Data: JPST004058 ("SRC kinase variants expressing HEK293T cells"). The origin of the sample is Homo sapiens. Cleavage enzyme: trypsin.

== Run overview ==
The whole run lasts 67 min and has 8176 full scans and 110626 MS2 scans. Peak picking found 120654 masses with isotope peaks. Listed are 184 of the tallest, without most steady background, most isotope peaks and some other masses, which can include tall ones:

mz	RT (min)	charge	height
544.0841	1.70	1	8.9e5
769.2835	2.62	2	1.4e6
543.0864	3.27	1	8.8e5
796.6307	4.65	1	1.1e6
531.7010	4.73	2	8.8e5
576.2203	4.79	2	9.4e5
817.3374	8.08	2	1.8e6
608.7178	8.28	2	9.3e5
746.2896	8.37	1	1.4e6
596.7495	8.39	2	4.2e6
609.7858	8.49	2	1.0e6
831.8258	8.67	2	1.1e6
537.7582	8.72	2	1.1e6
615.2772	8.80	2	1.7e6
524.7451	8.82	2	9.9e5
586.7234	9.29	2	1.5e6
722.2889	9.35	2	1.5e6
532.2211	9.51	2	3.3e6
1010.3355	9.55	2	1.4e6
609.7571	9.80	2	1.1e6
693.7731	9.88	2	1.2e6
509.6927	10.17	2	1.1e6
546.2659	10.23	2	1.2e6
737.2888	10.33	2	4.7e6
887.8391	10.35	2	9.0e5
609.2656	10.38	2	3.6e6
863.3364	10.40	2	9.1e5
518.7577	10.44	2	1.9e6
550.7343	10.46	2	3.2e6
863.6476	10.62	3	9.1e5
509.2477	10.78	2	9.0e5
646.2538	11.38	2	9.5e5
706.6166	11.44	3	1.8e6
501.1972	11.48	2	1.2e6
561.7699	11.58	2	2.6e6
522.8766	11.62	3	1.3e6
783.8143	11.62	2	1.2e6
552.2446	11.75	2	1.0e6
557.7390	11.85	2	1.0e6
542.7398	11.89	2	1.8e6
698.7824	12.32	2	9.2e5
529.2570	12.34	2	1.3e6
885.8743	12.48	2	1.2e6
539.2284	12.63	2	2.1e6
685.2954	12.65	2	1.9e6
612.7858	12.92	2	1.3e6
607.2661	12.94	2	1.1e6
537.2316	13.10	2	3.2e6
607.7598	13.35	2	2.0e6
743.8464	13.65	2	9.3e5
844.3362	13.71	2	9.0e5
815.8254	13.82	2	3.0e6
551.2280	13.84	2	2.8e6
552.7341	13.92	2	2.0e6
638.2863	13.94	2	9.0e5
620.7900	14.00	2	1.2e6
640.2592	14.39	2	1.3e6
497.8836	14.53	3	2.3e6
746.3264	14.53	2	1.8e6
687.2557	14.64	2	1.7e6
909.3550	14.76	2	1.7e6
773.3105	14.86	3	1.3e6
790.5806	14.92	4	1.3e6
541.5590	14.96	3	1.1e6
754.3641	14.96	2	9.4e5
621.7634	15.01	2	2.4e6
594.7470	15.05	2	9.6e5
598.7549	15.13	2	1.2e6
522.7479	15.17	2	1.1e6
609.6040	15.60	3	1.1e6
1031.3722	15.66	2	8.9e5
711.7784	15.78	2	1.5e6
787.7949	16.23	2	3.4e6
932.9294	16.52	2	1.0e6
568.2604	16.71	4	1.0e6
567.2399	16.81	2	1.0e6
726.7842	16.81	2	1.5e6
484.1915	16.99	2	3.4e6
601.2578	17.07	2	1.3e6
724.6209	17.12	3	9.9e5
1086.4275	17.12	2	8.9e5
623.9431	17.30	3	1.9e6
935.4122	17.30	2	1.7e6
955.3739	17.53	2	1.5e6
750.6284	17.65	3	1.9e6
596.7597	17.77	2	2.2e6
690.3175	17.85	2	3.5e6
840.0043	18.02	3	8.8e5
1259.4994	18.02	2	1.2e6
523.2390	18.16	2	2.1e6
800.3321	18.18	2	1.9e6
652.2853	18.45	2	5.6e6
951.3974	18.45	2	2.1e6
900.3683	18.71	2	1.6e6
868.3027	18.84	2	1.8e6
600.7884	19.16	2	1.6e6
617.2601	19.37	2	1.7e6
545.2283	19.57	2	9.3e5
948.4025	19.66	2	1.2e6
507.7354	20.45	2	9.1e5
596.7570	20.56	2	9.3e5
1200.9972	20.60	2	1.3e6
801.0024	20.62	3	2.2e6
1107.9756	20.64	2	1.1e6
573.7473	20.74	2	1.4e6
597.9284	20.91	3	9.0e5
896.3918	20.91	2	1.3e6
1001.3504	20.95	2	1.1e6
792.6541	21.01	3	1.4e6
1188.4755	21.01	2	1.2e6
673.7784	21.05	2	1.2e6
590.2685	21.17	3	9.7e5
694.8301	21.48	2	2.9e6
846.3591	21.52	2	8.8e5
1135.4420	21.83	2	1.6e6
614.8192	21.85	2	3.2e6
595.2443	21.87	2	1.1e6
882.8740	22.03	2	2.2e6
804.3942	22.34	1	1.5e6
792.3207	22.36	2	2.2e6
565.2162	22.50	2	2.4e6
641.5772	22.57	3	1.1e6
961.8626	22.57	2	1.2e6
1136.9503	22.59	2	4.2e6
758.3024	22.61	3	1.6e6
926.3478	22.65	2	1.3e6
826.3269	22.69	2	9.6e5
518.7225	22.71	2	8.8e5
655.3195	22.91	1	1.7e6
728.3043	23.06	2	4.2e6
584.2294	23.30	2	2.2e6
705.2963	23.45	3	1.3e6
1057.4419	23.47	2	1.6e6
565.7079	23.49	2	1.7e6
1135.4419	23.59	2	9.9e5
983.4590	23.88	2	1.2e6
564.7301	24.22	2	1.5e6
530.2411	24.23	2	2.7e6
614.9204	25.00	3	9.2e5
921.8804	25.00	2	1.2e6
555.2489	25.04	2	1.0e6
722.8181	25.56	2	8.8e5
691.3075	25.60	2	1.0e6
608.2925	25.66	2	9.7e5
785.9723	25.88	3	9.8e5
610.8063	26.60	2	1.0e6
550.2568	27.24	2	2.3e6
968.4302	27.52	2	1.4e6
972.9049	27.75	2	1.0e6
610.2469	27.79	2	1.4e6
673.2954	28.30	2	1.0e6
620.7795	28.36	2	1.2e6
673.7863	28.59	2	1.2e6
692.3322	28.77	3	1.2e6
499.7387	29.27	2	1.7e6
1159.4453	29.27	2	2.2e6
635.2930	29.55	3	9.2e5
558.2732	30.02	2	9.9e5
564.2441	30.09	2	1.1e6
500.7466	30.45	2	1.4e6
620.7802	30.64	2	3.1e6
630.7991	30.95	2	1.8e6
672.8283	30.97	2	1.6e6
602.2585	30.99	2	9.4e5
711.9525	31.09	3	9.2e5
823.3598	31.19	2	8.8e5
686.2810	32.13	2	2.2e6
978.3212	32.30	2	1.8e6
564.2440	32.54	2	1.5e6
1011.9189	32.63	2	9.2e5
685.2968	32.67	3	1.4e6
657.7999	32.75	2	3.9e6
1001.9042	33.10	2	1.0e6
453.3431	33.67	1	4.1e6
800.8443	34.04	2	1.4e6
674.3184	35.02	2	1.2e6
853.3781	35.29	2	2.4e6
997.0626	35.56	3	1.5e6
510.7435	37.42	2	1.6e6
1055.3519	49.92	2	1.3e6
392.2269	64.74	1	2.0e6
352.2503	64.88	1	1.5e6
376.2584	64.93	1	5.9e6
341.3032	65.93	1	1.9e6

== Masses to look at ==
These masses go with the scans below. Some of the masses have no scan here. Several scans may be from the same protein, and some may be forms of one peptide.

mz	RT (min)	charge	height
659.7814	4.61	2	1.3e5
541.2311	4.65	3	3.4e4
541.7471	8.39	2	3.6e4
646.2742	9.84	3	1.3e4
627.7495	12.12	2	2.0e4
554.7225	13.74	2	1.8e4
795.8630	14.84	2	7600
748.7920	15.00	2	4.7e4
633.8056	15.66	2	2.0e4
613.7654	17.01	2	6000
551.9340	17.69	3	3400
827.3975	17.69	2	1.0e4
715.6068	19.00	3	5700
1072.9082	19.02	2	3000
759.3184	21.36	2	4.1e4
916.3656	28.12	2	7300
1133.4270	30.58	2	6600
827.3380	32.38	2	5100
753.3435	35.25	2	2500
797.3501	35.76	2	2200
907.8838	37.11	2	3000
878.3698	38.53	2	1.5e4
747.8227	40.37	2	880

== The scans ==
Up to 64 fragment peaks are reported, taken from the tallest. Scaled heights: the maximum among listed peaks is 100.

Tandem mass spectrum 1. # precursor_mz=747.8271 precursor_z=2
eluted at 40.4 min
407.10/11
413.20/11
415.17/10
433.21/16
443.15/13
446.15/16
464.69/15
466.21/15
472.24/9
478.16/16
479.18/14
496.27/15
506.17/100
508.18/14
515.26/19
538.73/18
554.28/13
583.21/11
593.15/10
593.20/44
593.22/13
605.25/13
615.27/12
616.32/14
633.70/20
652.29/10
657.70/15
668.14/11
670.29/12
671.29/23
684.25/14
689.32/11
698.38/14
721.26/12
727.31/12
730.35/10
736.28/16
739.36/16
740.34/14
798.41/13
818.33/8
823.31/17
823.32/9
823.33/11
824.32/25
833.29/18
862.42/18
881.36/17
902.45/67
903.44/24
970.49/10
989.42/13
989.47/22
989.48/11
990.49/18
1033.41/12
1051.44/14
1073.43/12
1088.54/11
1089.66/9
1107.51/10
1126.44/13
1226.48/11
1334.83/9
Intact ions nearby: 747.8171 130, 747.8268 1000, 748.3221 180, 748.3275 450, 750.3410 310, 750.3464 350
Ion assignments: {"902.45": "y_8", "989.48": "y_9", "1088.54": "y_10", "407.10": "b_2", "506.17": "b_3", "593.20": "b_4", "472.24": "y_4-H2O"}
Sequence: YY(+79.97)VSPSDLLDDK
Est. probability: 60%
Lower-ranked matches: Y(+79.97)YVSPSDLLDDK, 30%
Localization is not certain.
Source protein: Mediator of RNA polymerase II transcription subunit 1 (MED1, Q15648)

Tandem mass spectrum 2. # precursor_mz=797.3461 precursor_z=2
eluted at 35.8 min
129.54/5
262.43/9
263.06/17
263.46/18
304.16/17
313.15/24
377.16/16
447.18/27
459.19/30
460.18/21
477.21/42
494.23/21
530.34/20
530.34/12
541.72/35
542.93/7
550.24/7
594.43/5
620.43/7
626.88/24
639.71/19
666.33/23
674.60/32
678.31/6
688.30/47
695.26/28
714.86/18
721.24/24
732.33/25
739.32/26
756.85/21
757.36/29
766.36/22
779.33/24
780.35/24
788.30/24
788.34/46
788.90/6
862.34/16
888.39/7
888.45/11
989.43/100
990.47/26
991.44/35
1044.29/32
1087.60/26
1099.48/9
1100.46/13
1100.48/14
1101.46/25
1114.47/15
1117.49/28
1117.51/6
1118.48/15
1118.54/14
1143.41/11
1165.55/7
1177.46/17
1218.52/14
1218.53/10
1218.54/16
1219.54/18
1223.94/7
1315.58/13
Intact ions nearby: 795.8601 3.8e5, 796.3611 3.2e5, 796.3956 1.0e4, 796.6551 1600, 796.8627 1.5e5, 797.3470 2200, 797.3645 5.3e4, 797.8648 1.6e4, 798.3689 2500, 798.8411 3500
Ion assignments: {"304.16": "y_2", "530.34": "y_4", "888.39": "y_6", "989.43": "y_7", "1117.49": "y_8", "1218.54": "y_9", "477.21": "b_4", "1177.46": "b_9", "1099.48": "y_8-H2O", "1100.46": "y_8-NH3", "550.24": "y_8-H2O^2+", "459.19": "b_4-H2O", "688.30": "b_6-H2O", "788.34": "precursor-H2O^2+", "1219.54": "y_9 13C"}
Sequence: DM(+15.99)LTQTY(+79.97)DLIER
Est. probability: 99%
Source protein: General transcription factor 3C polypeptide 1 (GTF3C1, Q12789)

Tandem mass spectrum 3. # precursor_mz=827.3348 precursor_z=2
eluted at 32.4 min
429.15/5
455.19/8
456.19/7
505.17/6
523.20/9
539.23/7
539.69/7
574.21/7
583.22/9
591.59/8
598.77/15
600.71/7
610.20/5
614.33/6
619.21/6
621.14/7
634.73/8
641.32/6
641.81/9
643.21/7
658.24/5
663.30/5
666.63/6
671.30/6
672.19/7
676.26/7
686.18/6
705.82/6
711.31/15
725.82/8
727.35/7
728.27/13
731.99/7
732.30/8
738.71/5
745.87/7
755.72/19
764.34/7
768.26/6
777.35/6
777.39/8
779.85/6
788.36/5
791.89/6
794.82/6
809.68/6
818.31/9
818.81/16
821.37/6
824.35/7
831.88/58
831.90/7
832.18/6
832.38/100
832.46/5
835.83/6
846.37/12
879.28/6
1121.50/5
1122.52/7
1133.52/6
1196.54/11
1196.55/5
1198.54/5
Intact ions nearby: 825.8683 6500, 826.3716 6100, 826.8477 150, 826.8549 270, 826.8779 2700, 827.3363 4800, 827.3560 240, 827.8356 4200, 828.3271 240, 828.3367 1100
Ion assignments: {"505.17": "y_3", "619.21": "y_4", "732.30": "y_5", "705.82": "y_11^2+", "818.81": "precursor-NH3^2+"}
Sequence: Y(+79.97)EHVLEALNDY(+79.97)K
Est. probability: 90%
Source protein: Metal-response element-binding transcription factor 2 (MTF2, Q9Y483)

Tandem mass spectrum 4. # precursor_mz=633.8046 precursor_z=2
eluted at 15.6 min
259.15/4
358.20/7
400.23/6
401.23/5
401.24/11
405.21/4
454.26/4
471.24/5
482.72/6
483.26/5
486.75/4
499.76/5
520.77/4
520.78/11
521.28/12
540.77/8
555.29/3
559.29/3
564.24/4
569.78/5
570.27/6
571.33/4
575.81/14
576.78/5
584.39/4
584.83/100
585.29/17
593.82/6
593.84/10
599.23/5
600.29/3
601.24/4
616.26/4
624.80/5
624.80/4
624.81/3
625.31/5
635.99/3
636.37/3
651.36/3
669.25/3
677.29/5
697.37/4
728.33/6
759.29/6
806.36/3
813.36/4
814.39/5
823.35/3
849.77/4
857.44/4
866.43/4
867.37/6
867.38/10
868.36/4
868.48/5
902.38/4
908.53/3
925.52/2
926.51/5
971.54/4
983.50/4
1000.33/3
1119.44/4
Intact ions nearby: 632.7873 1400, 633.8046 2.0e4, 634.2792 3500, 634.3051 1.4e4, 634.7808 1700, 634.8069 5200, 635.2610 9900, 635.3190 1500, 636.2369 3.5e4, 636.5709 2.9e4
Ion assignments: {"616.26": "y_4", "867.38": "y_7", "400.23": "b_4", "651.36": "b_7", "599.23": "y_4-NH3", "584.83": "precursor-H3PO4^2+", "624.80": "precursor-H2O^2+"}
Sequence: SVGRPPGPY(+79.97)TR
Est. probability: 55%
Lower-ranked matches: SVGRPPGPYT(+79.97)R, 5%
Localization is not certain.
Source protein: Metal-response element-binding transcription factor 2 (MTF2, Q9Y483), if the peptide is right

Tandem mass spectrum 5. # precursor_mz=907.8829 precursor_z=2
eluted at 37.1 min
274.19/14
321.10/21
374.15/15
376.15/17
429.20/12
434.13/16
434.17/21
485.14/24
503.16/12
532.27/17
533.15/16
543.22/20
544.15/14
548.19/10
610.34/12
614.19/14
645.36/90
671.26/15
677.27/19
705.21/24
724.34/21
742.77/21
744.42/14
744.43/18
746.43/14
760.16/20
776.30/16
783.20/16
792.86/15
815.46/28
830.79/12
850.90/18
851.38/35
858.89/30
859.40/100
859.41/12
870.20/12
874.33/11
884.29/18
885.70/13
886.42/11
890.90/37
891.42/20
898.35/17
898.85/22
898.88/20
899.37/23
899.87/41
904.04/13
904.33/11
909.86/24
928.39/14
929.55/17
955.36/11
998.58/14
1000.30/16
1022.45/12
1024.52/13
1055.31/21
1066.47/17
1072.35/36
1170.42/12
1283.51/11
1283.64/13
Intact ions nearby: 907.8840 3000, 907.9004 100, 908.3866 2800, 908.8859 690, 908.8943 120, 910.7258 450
Ion assignments: {"274.19": "y_2", "532.27": "y_4", "645.36": "y_5", "744.43": "y_6", "815.46": "y_7", "434.13": "b_4", "1000.30": "b_9", "1170.42": "b_11", "1283.51": "b_12", "1283.64": "y_12-H3PO4", "870.20": "b_8-NH3", "858.89": "precursor-H3PO4^2+", "898.88": "precursor-H2O^2+", "899.37": "precursor-NH3^2+", "899.87": "precursor-NH3^2+ 13C"}
Sequence: C(+57.02)ADSNS(+79.97)GDIAVIEEVR
Est. probability: 60%
Lower-ranked matches: C(+57.02)ADS(+79.97)NSGDIAVIEEVR, 5%
Localization is not certain.
Source protein: General transcription factor 3C polypeptide 1 (GTF3C1, Q12789), if the peptide is right

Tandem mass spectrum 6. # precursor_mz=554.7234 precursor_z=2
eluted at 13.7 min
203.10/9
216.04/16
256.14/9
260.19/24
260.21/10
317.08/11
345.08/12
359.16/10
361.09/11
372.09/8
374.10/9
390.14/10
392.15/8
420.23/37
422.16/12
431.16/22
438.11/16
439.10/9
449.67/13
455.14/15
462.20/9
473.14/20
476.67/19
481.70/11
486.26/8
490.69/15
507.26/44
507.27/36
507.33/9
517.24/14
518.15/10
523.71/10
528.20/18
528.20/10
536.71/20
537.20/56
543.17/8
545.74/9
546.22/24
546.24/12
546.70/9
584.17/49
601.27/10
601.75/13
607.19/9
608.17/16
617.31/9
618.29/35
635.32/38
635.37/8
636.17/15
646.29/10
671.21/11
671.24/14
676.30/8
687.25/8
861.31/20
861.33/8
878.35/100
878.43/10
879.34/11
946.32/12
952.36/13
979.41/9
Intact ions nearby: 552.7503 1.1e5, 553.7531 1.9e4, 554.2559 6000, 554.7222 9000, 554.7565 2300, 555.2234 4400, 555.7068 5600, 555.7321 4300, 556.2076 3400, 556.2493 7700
Ion assignments: {"260.19": "y_2", "420.23": "y_3", "507.26": "y_4", "635.32": "y_5", "878.35": "y_6", "979.41": "y_7", "617.31": "y_5-H2O", "618.29": "y_5-NH3", "861.33": "y_6-NH3", "431.16": "y_6-NH3^2+", "584.17": "b_4-H2O", "671.21": "b_5-H2O", "203.10": "a_2", "546.22": "precursor-NH3^2+"}
Sequence: ETY(+79.97)QSC(+57.02)LK
Est. probability: 98%
Source protein: Origin recognition complex subunit 6 (ORC6, Q9Y5N6)

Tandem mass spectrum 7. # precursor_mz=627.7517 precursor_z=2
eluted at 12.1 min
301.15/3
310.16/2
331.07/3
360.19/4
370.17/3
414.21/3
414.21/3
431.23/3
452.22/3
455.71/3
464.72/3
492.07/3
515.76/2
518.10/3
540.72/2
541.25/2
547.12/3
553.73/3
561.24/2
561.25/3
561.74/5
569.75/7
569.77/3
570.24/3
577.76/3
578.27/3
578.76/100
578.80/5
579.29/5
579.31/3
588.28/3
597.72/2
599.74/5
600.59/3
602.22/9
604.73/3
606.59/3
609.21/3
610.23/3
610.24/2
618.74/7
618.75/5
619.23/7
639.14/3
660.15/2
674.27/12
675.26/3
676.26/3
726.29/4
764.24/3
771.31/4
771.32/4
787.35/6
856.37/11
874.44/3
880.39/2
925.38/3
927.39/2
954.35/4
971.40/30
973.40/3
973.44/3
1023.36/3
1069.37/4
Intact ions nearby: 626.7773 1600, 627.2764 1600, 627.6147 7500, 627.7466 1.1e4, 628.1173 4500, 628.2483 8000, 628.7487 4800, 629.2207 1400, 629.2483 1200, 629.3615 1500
Ion assignments: {"360.19": "y_3", "431.23": "y_4", "674.27": "y_5", "787.35": "y_6", "954.35": "y_7", "1069.37": "y_8", "301.15": "b_3", "1023.36": "b_8", "414.21": "y_4-NH3", "856.37": "y_7-H3PO4", "971.40": "y_8-H3PO4", "370.17": "b_4-H3PO4", "726.29": "b_6-H3PO4", "925.38": "b_8-H3PO4", "578.76": "precursor-H3PO4^2+", "618.75": "precursor-H2O^2+", "619.23": "precursor-NH3^2+", "639.14": "int DS(+79.97)LY(+79.97)"}
Sequence: GKDS(+79.97)LY(+79.97)AQGR
Est. probability: 99%
Source protein: Ribosomal protein eL42-like (RPL36AL, Q969Q0)

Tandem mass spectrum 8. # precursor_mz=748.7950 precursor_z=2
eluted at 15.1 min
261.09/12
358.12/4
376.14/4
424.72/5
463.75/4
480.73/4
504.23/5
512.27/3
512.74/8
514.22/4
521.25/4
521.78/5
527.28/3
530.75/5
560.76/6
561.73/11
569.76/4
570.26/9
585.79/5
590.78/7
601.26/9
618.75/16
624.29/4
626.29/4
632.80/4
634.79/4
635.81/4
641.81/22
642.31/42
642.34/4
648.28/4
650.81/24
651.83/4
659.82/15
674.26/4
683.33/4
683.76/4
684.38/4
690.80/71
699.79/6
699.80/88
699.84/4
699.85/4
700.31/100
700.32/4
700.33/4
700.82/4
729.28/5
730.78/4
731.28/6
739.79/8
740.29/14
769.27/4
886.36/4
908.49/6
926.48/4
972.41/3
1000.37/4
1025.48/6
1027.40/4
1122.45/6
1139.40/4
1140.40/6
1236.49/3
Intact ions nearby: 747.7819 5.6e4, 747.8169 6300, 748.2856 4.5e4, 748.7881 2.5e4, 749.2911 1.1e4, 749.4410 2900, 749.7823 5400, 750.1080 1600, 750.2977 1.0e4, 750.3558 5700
Ion assignments: {"514.22": "y_4", "601.26": "y_5", "1122.45": "y_9", "561.73": "y_9^2+", "1236.49": "y_10", "618.75": "y_10^2+", "261.09": "b_2", "512.74": "y_9-H3PO4^2+", "569.76": "y_10-H3PO4^2+", "674.26": "y_11-H2O^2+", "972.41": "b_9-H3PO4", "1139.40": "b_10-H3PO4", "699.80": "precursor-H3PO4^2+", "739.79": "precursor-H2O^2+", "700.31": "precursor-H3PO4^2+ 13C", "740.29": "precursor-H2O^2+ 13C", "1140.40": "b_10-H3PO4 13C"}
Sequence: MENPKES(+79.97)SSS(+79.97)LK
Est. probability: 75%
Lower-ranked matches: MENPKES(+79.97)SS(+79.97)SLK, 10%
Localization is not certain.
Source protein: General transcription factor 3C polypeptide 1 (GTF3C1, Q12789)

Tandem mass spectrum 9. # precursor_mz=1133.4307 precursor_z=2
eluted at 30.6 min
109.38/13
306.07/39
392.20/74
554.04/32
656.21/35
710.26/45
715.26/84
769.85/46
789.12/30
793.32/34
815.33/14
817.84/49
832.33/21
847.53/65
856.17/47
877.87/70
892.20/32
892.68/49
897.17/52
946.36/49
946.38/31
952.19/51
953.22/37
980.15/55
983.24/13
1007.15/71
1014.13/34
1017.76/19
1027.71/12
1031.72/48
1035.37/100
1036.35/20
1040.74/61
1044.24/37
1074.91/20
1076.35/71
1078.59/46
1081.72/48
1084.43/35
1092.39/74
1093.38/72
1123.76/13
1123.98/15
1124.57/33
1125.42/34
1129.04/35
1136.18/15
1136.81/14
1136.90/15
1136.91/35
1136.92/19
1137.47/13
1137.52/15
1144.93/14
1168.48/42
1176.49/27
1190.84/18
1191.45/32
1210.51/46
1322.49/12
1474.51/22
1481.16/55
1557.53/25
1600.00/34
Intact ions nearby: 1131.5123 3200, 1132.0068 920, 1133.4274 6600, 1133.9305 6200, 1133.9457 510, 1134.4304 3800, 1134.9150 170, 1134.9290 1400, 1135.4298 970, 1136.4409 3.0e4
Ion assignments: {"1035.37": "y_8", "1092.39": "y_9", "1191.45": "y_10", "817.84": "y_14^2+", "832.33": "b_7", "946.36": "b_8", "1474.51": "b_12", "1084.43": "precursor-H3PO4^2+"}
Sequence: EDEEESLNEVGY(+79.97)DDIGGC(+57.02)R
Est. probability: 90%
Source protein: Transitional endoplasmic reticulum ATPase (VCP, P55072)

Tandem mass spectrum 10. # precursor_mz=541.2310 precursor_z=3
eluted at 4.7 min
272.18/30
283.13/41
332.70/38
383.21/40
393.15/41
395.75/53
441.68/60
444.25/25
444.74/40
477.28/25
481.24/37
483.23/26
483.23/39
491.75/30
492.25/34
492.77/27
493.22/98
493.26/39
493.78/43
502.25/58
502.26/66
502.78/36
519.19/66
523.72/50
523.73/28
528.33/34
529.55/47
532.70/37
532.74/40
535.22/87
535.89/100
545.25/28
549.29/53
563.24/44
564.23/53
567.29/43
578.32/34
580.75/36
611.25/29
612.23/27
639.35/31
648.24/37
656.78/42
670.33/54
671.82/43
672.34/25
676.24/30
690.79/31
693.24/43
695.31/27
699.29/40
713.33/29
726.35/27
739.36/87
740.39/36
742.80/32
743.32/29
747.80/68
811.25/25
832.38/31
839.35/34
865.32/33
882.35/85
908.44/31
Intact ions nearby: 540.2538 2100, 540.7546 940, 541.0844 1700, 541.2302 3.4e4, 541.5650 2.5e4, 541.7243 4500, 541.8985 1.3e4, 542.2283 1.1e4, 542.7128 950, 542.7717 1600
Ion assignments: {"519.19": "y_3", "648.24": "y_4", "393.15": "y_5^2+", "882.35": "y_6", "441.68": "y_6^2+", "563.24": "y_8^2+", "699.29": "y_11^2+", "742.80": "y_12^2+", "612.23": "b_6", "865.32": "y_6-NH3", "535.22": "precursor-H2O^3+"}
Sequence: HSSGQDKPHETY(+79.97)R
Est. probability: 99%
Source protein: General transcription factor 3C polypeptide 1 (GTF3C1, Q12789)

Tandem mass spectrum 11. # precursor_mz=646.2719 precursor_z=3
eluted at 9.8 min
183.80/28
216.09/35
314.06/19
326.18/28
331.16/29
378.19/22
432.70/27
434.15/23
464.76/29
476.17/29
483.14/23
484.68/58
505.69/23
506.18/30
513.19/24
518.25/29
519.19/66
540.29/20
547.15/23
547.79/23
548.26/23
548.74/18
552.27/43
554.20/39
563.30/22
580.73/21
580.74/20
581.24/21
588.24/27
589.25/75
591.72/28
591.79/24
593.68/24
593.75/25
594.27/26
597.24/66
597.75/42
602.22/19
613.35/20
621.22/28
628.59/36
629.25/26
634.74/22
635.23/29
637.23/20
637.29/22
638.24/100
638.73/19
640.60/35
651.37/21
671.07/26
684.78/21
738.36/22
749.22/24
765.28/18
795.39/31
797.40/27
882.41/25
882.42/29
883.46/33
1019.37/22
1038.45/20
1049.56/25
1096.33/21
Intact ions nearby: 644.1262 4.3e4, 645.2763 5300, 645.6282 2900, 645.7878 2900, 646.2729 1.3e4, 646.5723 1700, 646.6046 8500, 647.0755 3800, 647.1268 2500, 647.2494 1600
Ion assignments: {"378.19": "y_4", "552.27": "y_6", "738.36": "y_8", "795.39": "y_9", "882.42": "y_10", "434.15": "b_7^2+", "484.68": "b_8^2+", "432.70": "y_10-H2O^2+", "476.17": "b_8-NH3^2+", "519.19": "b_9-H2O^2+", "634.74": "b_12-H2O^2+", "635.23": "b_12-NH3^2+", "640.60": "precursor-NH3^3+", "331.16": "int SGSV"}
Sequence: PSSHSQY(+79.97)TSSGSVSSSGSK
Est. probability: 75%
Source protein: Mediator of RNA polymerase II transcription subunit 1 (MED1, Q15648), if the peptide is right

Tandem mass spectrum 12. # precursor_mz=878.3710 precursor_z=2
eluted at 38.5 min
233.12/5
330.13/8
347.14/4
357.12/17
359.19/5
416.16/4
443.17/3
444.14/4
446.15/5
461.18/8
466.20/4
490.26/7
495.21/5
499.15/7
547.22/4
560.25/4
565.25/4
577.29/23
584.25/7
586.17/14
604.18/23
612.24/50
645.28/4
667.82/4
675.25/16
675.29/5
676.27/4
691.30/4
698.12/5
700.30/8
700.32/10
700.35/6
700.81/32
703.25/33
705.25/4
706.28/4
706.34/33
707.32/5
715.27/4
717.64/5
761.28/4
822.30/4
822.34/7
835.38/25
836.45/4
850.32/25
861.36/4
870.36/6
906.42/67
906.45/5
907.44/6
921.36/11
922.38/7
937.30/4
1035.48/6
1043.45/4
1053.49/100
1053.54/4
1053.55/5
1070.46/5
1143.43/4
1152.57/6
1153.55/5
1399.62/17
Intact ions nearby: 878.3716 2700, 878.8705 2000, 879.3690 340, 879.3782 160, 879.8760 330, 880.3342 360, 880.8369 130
Ion assignments: {"490.26": "y_4", "577.29": "y_5", "706.34": "y_6", "835.38": "y_7", "906.42": "y_8", "1053.49": "y_9", "1399.62": "y_12", "700.32": "y_12^2+", "357.12": "b_2", "604.18": "b_4", "703.25": "b_5", "850.32": "b_6", "921.36": "b_7", "1035.48": "y_9-H2O", "691.30": "y_12-H2O^2+", "586.17": "b_4-H2O", "416.16": "a_3", "675.25": "a_5", "347.14": "int SC(+57.02)V"}
Sequence: Y(+79.97)ISC(+57.02)VFAEESDLSR
Est. probability: 99%
Source protein: General transcription factor 3C polypeptide 1 (GTF3C1, Q12789)

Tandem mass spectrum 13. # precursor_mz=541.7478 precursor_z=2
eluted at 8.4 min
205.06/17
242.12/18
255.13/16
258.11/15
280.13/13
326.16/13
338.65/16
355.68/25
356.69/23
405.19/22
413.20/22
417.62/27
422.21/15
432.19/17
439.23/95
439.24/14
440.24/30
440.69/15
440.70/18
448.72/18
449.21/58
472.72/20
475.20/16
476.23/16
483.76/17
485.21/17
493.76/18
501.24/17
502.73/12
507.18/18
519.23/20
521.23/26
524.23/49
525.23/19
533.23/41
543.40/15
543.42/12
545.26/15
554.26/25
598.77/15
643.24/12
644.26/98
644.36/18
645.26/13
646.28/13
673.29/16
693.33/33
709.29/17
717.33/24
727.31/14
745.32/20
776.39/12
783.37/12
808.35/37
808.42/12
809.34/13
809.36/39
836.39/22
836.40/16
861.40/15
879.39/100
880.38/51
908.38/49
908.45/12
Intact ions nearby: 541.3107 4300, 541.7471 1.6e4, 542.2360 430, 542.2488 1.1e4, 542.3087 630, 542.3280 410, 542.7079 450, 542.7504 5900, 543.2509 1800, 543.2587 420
Ion assignments: {"439.23": "y_3", "554.26": "y_4", "355.68": "y_5^2+", "413.20": "y_6^2+", "448.72": "y_7^2+", "258.11": "b_3", "644.26": "b_6", "745.32": "b_7", "908.38": "b_8", "693.33": "y_5-NH3", "808.35": "y_6-NH3", "879.39": "y_7-NH3", "727.31": "b_7-H2O", "880.38": "a_8", "533.23": "precursor-NH3^2+", "809.36": "y_6-NH3 13C"}
Sequence: GEADRDTYR
Est. probability: 99%
Source protein: Small ribosomal subunit protein eS10 (RPS10, P46783)

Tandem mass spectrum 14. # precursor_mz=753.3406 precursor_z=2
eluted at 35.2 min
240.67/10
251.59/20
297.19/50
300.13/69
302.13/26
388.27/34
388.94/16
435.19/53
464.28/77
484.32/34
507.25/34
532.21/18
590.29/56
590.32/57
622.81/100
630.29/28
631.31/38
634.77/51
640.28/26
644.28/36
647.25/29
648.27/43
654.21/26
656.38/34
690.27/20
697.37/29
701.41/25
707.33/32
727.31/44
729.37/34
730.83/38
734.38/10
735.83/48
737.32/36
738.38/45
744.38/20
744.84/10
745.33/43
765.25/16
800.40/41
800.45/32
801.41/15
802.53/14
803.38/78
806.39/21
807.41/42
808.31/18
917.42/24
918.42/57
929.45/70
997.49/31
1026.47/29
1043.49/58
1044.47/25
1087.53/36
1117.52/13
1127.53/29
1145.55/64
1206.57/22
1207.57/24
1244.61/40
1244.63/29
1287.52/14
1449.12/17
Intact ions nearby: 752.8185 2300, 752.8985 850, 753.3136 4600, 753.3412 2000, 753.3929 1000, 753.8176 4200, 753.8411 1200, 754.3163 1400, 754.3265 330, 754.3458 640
Ion assignments: {"630.29": "y_4", "729.37": "y_5", "800.40": "y_6", "929.45": "y_7", "1043.49": "y_8", "1206.57": "y_9", "300.13": "b_3", "1026.47": "y_8-NH3", "744.84": "precursor-NH3^2+", "1207.57": "y_9 13C"}
Sequence: ANNYNEAVY(+79.97)LVR
Est. probability: 99%
Source protein: Nuclear cap-binding protein subunit 1 (NCBP1, Q09161)

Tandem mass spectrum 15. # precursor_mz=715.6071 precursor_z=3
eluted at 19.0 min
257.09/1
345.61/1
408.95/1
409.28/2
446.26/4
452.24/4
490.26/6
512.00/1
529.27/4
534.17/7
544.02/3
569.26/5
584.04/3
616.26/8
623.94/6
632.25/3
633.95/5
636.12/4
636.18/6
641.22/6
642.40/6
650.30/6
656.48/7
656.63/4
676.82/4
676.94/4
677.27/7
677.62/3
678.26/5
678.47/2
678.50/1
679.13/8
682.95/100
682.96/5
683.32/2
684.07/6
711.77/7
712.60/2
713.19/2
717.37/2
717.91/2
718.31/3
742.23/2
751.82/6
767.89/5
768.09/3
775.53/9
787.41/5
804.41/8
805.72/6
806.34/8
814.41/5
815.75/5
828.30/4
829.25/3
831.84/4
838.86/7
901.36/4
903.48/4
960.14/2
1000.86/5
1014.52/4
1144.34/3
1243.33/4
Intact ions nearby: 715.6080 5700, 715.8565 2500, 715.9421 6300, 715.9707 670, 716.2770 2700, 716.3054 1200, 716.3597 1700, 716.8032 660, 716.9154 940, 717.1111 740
Ion assignments: {"446.26": "y_4", "804.41": "y_7", "903.48": "y_8", "452.24": "y_8^2+", "806.34": "y_14^2+", "1014.52": "y_9-H2O", "829.25": "b_7-H3PO4", "1144.34": "b_10-H3PO4", "682.95": "precursor-H3PO4^3+"}
Sequence: HS(+79.97)DNPS(+79.97)EEGEVKDDGLEK
Est. probability: 90%
Source protein: Chromodomain-helicase-DNA-binding protein 2 (CHD2, O14647)

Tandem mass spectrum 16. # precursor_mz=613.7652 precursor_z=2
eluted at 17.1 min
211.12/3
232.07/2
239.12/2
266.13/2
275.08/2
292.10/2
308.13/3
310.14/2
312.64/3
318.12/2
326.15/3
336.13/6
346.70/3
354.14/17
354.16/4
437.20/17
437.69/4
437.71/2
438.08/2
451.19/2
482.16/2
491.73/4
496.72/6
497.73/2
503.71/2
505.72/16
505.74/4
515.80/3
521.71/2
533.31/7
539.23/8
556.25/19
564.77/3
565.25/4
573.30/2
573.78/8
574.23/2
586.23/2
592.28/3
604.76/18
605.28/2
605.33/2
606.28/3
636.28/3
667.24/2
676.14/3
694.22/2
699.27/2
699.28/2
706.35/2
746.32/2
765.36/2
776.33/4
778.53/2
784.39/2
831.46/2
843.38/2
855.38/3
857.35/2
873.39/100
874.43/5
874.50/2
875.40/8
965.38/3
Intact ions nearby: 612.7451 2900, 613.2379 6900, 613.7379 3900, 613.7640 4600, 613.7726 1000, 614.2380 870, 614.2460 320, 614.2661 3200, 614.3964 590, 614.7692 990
Ion assignments: {"533.31": "y_5", "776.33": "y_6", "873.39": "y_7", "437.20": "y_7^2+", "505.72": "y_8^2+", "556.25": "y_9^2+", "354.14": "b_3", "451.19": "b_4", "694.22": "b_5", "965.38": "b_8", "855.38": "y_7-H2O", "496.72": "y_8-H2O^2+", "336.13": "b_3-H2O", "326.15": "a_3", "564.77": "precursor-H3PO4^2+", "604.76": "precursor-H2O^2+", "699.28": "int PY(+79.97)ASLS"}
Sequence: DTHPY(+79.97)ASLSR
Est. probability: 99%
Source protein: Small ribosomal subunit protein uS5m (MRPS5, P82675)

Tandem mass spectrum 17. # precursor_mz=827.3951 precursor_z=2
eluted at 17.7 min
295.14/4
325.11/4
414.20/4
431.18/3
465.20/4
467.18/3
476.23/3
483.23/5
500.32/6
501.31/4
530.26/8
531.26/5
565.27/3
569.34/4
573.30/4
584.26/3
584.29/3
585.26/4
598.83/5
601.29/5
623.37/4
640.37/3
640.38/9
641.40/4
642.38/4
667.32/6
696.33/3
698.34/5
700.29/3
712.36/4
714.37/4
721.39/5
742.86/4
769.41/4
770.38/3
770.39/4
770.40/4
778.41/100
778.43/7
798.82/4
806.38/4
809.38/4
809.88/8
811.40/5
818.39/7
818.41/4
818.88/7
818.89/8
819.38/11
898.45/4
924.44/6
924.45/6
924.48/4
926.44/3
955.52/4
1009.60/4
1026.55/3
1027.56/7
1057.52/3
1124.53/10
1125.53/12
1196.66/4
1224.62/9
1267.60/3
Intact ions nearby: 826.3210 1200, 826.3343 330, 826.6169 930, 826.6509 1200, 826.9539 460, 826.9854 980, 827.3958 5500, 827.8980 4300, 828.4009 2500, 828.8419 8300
Ion assignments: {"500.32": "y_4", "924.45": "y_7", "601.29": "b_5", "955.52": "y_8-H3PO4", "584.26": "b_5-NH3", "573.30": "a_5", "778.41": "precursor-H3PO4^2+", "818.39": "precursor-H2O^2+", "818.88": "precursor-NH3^2+", "818.89": "precursor-H2O^2+ 13C", "819.38": "precursor-NH3^2+ 13C"}
Sequence: TNEKQEKS(+79.97)EKPQK
Est. probability: 90%
Source protein: Mediator of RNA polymerase II transcription subunit 13 (MED13, Q9UHV7)

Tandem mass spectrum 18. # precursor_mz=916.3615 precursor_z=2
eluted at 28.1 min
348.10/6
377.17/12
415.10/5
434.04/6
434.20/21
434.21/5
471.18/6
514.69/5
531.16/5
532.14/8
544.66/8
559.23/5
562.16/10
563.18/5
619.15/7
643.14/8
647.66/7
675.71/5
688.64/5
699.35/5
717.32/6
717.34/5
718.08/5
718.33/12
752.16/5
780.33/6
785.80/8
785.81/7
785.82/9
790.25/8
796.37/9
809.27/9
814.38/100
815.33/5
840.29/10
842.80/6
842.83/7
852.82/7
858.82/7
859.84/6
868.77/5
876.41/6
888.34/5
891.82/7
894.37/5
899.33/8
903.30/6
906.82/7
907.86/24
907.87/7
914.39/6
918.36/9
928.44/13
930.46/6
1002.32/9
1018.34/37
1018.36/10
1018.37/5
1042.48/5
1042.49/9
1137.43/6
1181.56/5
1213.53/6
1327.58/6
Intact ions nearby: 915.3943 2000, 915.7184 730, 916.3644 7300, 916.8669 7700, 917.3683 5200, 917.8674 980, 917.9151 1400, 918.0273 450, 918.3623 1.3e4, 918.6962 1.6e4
Ion assignments: {"377.17": "y_3", "434.20": "y_4", "717.34": "y_6", "814.38": "y_7", "928.44": "y_8", "1042.48": "y_9", "1213.53": "y_11", "1327.58": "y_13", "785.81": "y_14^2+", "842.83": "y_15^2+", "562.16": "b_4", "790.25": "b_7", "1018.34": "b_9", "796.37": "y_7-H2O", "907.86": "precursor-NH3^2+", "415.10": "int NY(+79.97)G"}
Sequence: FNY(+79.97)GGGNNNPPWGSDR
Est. probability: 99%
Source protein: Chromodomain-helicase-DNA-binding protein 2 (CHD2, O14647)

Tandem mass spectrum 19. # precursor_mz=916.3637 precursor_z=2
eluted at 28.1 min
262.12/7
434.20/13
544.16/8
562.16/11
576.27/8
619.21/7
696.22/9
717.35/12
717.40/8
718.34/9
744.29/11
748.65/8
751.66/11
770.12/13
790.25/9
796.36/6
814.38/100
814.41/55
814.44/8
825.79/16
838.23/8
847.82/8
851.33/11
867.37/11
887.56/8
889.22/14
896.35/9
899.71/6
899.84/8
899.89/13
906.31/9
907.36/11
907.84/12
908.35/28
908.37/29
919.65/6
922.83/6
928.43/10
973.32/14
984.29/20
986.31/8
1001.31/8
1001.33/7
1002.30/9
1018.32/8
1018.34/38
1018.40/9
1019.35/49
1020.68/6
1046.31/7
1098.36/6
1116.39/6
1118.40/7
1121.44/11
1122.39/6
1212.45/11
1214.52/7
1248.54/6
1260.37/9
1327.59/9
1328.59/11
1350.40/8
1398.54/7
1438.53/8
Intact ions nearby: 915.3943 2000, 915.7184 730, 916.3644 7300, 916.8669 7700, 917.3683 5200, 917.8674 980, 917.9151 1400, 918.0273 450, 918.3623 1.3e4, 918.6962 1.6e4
The same precursor as scan 18 and at about the same time. The peaks in common include that scan's b_4, b_7, b_9, y_4, y_7, y_8 and y_13.
Ion assignments: {"434.20": "y_4", "814.38": "y_7", "928.43": "y_8", "1327.59": "y_13", "262.12": "b_2", "562.16": "b_4", "790.25": "b_7", "1018.34": "b_9", "1212.45": "b_11", "1398.54": "b_12", "796.36": "y_7-H2O", "544.16": "b_4-H2O", "1001.31": "b_9-NH3", "1098.36": "b_10-NH3", "1438.53": "b_13-NH3", "867.37": "precursor-H3PO4^2+", "907.36": "precursor-H2O^2+", "907.84": "precursor-NH3^2+", "1328.59": "y_13 13C"}
Sequence: FNY(+79.97)GGGNNNPPWGSDR
Est. probability: 99%
Source protein: Chromodomain-helicase-DNA-binding protein 2 (CHD2, O14647)

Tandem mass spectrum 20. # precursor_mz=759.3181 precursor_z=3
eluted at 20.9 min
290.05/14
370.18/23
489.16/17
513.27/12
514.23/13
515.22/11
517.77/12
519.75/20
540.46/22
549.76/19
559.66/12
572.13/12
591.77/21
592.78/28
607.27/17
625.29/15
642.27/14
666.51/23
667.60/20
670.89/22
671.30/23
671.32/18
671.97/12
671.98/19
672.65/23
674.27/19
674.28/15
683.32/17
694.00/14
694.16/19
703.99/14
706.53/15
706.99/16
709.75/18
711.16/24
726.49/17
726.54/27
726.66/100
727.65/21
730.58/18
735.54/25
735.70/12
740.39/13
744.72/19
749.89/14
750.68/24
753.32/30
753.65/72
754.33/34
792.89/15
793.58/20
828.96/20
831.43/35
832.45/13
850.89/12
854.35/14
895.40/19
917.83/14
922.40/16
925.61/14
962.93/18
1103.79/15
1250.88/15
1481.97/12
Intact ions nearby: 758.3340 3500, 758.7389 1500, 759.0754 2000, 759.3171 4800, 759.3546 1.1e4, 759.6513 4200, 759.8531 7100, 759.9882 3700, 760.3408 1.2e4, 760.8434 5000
Ion assignments: {"831.43": "y_9", "850.89": "y_16^2+", "962.93": "y_18^2+", "671.30": "y_19^3+", "489.16": "b_4", "922.40": "b_9-H3PO4", "674.28": "b_12-H3PO4^2+", "726.66": "precursor-H3PO4^3+", "753.32": "precursor-H2O^3+", "753.65": "precursor-NH3^3+"}
Sequence: S(+79.97)PSHSSSNRPFT(+79.97)PPTSTGGSK
Est. probability: 50%
Lower-ranked matches: S(+79.97)PSHSS(+79.97)SNRPFTPPTSTGGSK, 10%; SPS(+79.97)HSSSNRPFT(+79.97)PPTSTGGSK, 10%; S(+79.97)PSHSSS(+79.97)NRPFTPPTSTGGSK, 10%
Localization is not certain.
Source protein: Mediator of RNA polymerase II transcription subunit 1 (MED1, Q15648), if the peptide is right

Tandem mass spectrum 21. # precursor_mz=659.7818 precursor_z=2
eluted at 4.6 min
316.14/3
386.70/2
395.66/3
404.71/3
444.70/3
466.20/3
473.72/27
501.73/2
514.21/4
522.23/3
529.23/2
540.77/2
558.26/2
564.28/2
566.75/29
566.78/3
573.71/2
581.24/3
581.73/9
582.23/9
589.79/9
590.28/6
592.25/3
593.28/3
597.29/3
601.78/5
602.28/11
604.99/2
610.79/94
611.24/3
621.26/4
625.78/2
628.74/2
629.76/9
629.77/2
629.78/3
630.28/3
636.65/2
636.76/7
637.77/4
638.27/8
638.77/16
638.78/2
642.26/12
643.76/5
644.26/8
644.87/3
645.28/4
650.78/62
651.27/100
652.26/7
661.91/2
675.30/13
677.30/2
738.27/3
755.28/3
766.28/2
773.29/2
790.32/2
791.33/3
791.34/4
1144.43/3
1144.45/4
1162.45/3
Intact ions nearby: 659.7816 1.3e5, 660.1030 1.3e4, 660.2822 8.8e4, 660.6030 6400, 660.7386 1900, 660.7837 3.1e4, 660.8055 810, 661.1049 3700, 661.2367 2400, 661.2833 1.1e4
Against scan 13, this peptide measures about 236.07 Da heavier. The peaks in common include that scan's b_6. Shifted by that mass, divided by the ion's charge: scan 13's b_8 to 1144.45 (b_9 here), y_3 to 675.30 (y_4 here), y_4 to 790.32 (y_5 here), y_5^2+ to 473.72 (y_6^2+ here), y_7^2+ to 566.75 (y_8^2+ here).
Ion assignments: {"675.30": "y_4", "790.32": "y_5", "395.66": "y_5^2+", "473.72": "y_6^2+", "566.75": "y_8^2+", "529.23": "b_5", "644.26": "b_6", "1144.45": "b_9", "773.29": "y_5-NH3", "522.23": "y_7-H2O^2+", "610.79": "precursor-H3PO4^2+", "650.78": "precursor-H2O^2+", "651.27": "precursor-NH3^2+"}
Sequence: GEADRDTY(+79.97)RR
Est. probability: 95%
Source protein: Small ribosomal subunit protein eS10 (RPS10, P46783)

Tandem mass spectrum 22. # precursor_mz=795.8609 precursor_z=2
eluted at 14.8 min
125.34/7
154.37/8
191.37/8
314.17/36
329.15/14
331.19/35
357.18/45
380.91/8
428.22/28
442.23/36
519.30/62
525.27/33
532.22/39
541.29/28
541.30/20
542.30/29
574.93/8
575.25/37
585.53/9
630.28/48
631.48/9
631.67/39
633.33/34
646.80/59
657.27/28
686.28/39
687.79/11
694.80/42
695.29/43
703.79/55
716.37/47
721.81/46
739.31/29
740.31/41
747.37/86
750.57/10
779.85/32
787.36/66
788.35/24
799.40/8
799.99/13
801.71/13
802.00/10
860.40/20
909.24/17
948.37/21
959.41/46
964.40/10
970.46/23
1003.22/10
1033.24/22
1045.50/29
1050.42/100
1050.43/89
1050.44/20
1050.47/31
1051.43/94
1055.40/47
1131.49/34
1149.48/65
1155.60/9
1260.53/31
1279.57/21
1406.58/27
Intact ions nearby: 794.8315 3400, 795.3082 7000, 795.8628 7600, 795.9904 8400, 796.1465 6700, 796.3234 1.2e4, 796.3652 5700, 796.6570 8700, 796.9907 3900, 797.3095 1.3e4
Ion assignments: {"519.30": "y_4", "633.33": "y_5", "1050.42": "y_8", "1149.48": "y_9", "575.25": "y_9^2+", "1406.58": "y_11", "703.79": "y_11^2+", "739.31": "y_12^2+", "314.17": "b_3", "442.23": "b_4", "541.30": "b_5", "1131.49": "y_9-H2O", "1260.53": "y_10-NH3", "630.28": "y_10-H2O^2+", "694.80": "y_11-H2O^2+", "695.29": "y_11-NH3^2+", "1055.40": "b_9-NH3", "787.36": "precursor-NH3^2+", "329.15": "int AEQ"}
Sequence: LAEQVSSY(+79.97)NESKR
Est. probability: 99%
Source protein: GPALPP motifs-containing protein 1 (GPALPP1, Q8IXQ4)

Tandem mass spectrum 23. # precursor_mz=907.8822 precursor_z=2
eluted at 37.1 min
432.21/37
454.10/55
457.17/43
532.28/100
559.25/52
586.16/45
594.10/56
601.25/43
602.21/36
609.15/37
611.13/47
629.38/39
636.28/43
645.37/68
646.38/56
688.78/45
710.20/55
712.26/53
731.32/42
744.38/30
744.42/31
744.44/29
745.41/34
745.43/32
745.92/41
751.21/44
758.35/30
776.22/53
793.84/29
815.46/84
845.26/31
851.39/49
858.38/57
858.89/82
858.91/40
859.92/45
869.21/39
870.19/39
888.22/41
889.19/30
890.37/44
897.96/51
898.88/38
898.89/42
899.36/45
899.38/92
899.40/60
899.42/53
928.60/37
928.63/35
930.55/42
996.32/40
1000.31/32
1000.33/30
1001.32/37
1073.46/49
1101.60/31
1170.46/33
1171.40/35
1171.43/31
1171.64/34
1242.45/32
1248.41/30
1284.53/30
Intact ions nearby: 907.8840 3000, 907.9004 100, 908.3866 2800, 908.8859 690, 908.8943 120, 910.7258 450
Ion assignments: {"532.28": "y_4", "645.37": "y_5", "744.42": "y_6", "815.46": "y_7", "1000.31": "b_9", "869.21": "b_8-H2O", "870.19": "b_8-NH3", "858.89": "precursor-H3PO4^2+", "898.88": "precursor-H2O^2+", "899.36": "precursor-NH3^2+", "1001.32": "b_9 13C"}
Sequence: C(+57.02)ADSNS(+79.97)GDIAVIEEVR
Est. probability: 35%
Lower-ranked matches: C(+57.02)ADS(+79.97)NSGDIAVIEEVR, 25%
Localization is not certain.
Source protein: General transcription factor 3C polypeptide 1 (GTF3C1, Q12789), if the peptide is right

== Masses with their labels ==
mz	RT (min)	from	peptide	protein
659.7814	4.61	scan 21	GEADRDTY(+79.97)RR	RPS10
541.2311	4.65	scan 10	HSSGQDKPHETY(+79.97)R	GTF3C1
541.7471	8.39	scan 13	GEADRDTYR	RPS10
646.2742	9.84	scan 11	PSSHSQY(+79.97)TSSGSVSSSGSK (uncertain)	MED1, if the peptide is right
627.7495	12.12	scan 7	GKDS(+79.97)LY(+79.97)AQGR	RPL36AL
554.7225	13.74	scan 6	ETY(+79.97)QSC(+57.02)LK	ORC6
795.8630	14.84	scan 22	LAEQVSSY(+79.97)NESKR	GPALPP1
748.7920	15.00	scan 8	MENPKES(+79.97)SSS(+79.97)LK (site uncertain)	GTF3C1
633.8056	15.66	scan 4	SVGRPPGPY(+79.97)TR (uncertain)	MTF2, if the peptide is right
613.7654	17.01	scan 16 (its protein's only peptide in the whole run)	DTHPY(+79.97)ASLSR	MRPS5 (rests on one peptide)
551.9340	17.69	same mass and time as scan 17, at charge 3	TNEKQEKS(+79.97)EKPQK	MED13
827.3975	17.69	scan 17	TNEKQEKS(+79.97)EKPQK	MED13
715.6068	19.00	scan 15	HS(+79.97)DNPS(+79.97)EEGEVKDDGLEK	CHD2
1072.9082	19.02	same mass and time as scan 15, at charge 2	HS(+79.97)DNPS(+79.97)EEGEVKDDGLEK	CHD2
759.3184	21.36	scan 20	S(+79.97)PSHSSSNRPFT(+79.97)PPTSTGGSK (only a guess)	MED1, if the peptide is right
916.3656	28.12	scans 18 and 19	FNY(+79.97)GGGNNNPPWGSDR	CHD2
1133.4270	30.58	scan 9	EDEEESLNEVGY(+79.97)DDIGGC(+57.02)R	VCP
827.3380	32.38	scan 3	Y(+79.97)EHVLEALNDY(+79.97)K	MTF2
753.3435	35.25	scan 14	ANNYNEAVY(+79.97)LVR	NCBP1
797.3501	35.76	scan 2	DM(+15.99)LTQTY(+79.97)DLIER	GTF3C1
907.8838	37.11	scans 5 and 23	C(+57.02)ADSNS(+79.97)GDIAVIEEVR (uncertain)	GTF3C1, if the peptide is right
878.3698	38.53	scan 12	Y(+79.97)ISC(+57.02)VFAEESDLSR	GTF3C1
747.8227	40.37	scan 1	YY(+79.97)VSPSDLLDDK (site uncertain)	MED1

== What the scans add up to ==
- Scans 2, 8, 10 and 12: 4 peptides of General transcription factor 3C polypeptide 1 (GTF3C1, Q12789). These scans cover residues 367-378, 428-441, 586-597 and 601-613 of its 2109 residues. Scans 5 and 23 may belong here too.
- Scans 13 and 21: 2 peptides of Small ribosomal subunit protein eS10 (RPS10, P46783). These scans cover residues 120-129 of its 165 residues.
- Scans 15, 18 and 19: 2 peptides of Chromodomain-helicase-DNA-binding protein 2 (CHD2, O14647). These scans cover residues 1368-1385 and 1646-1661 of its 1828 residues.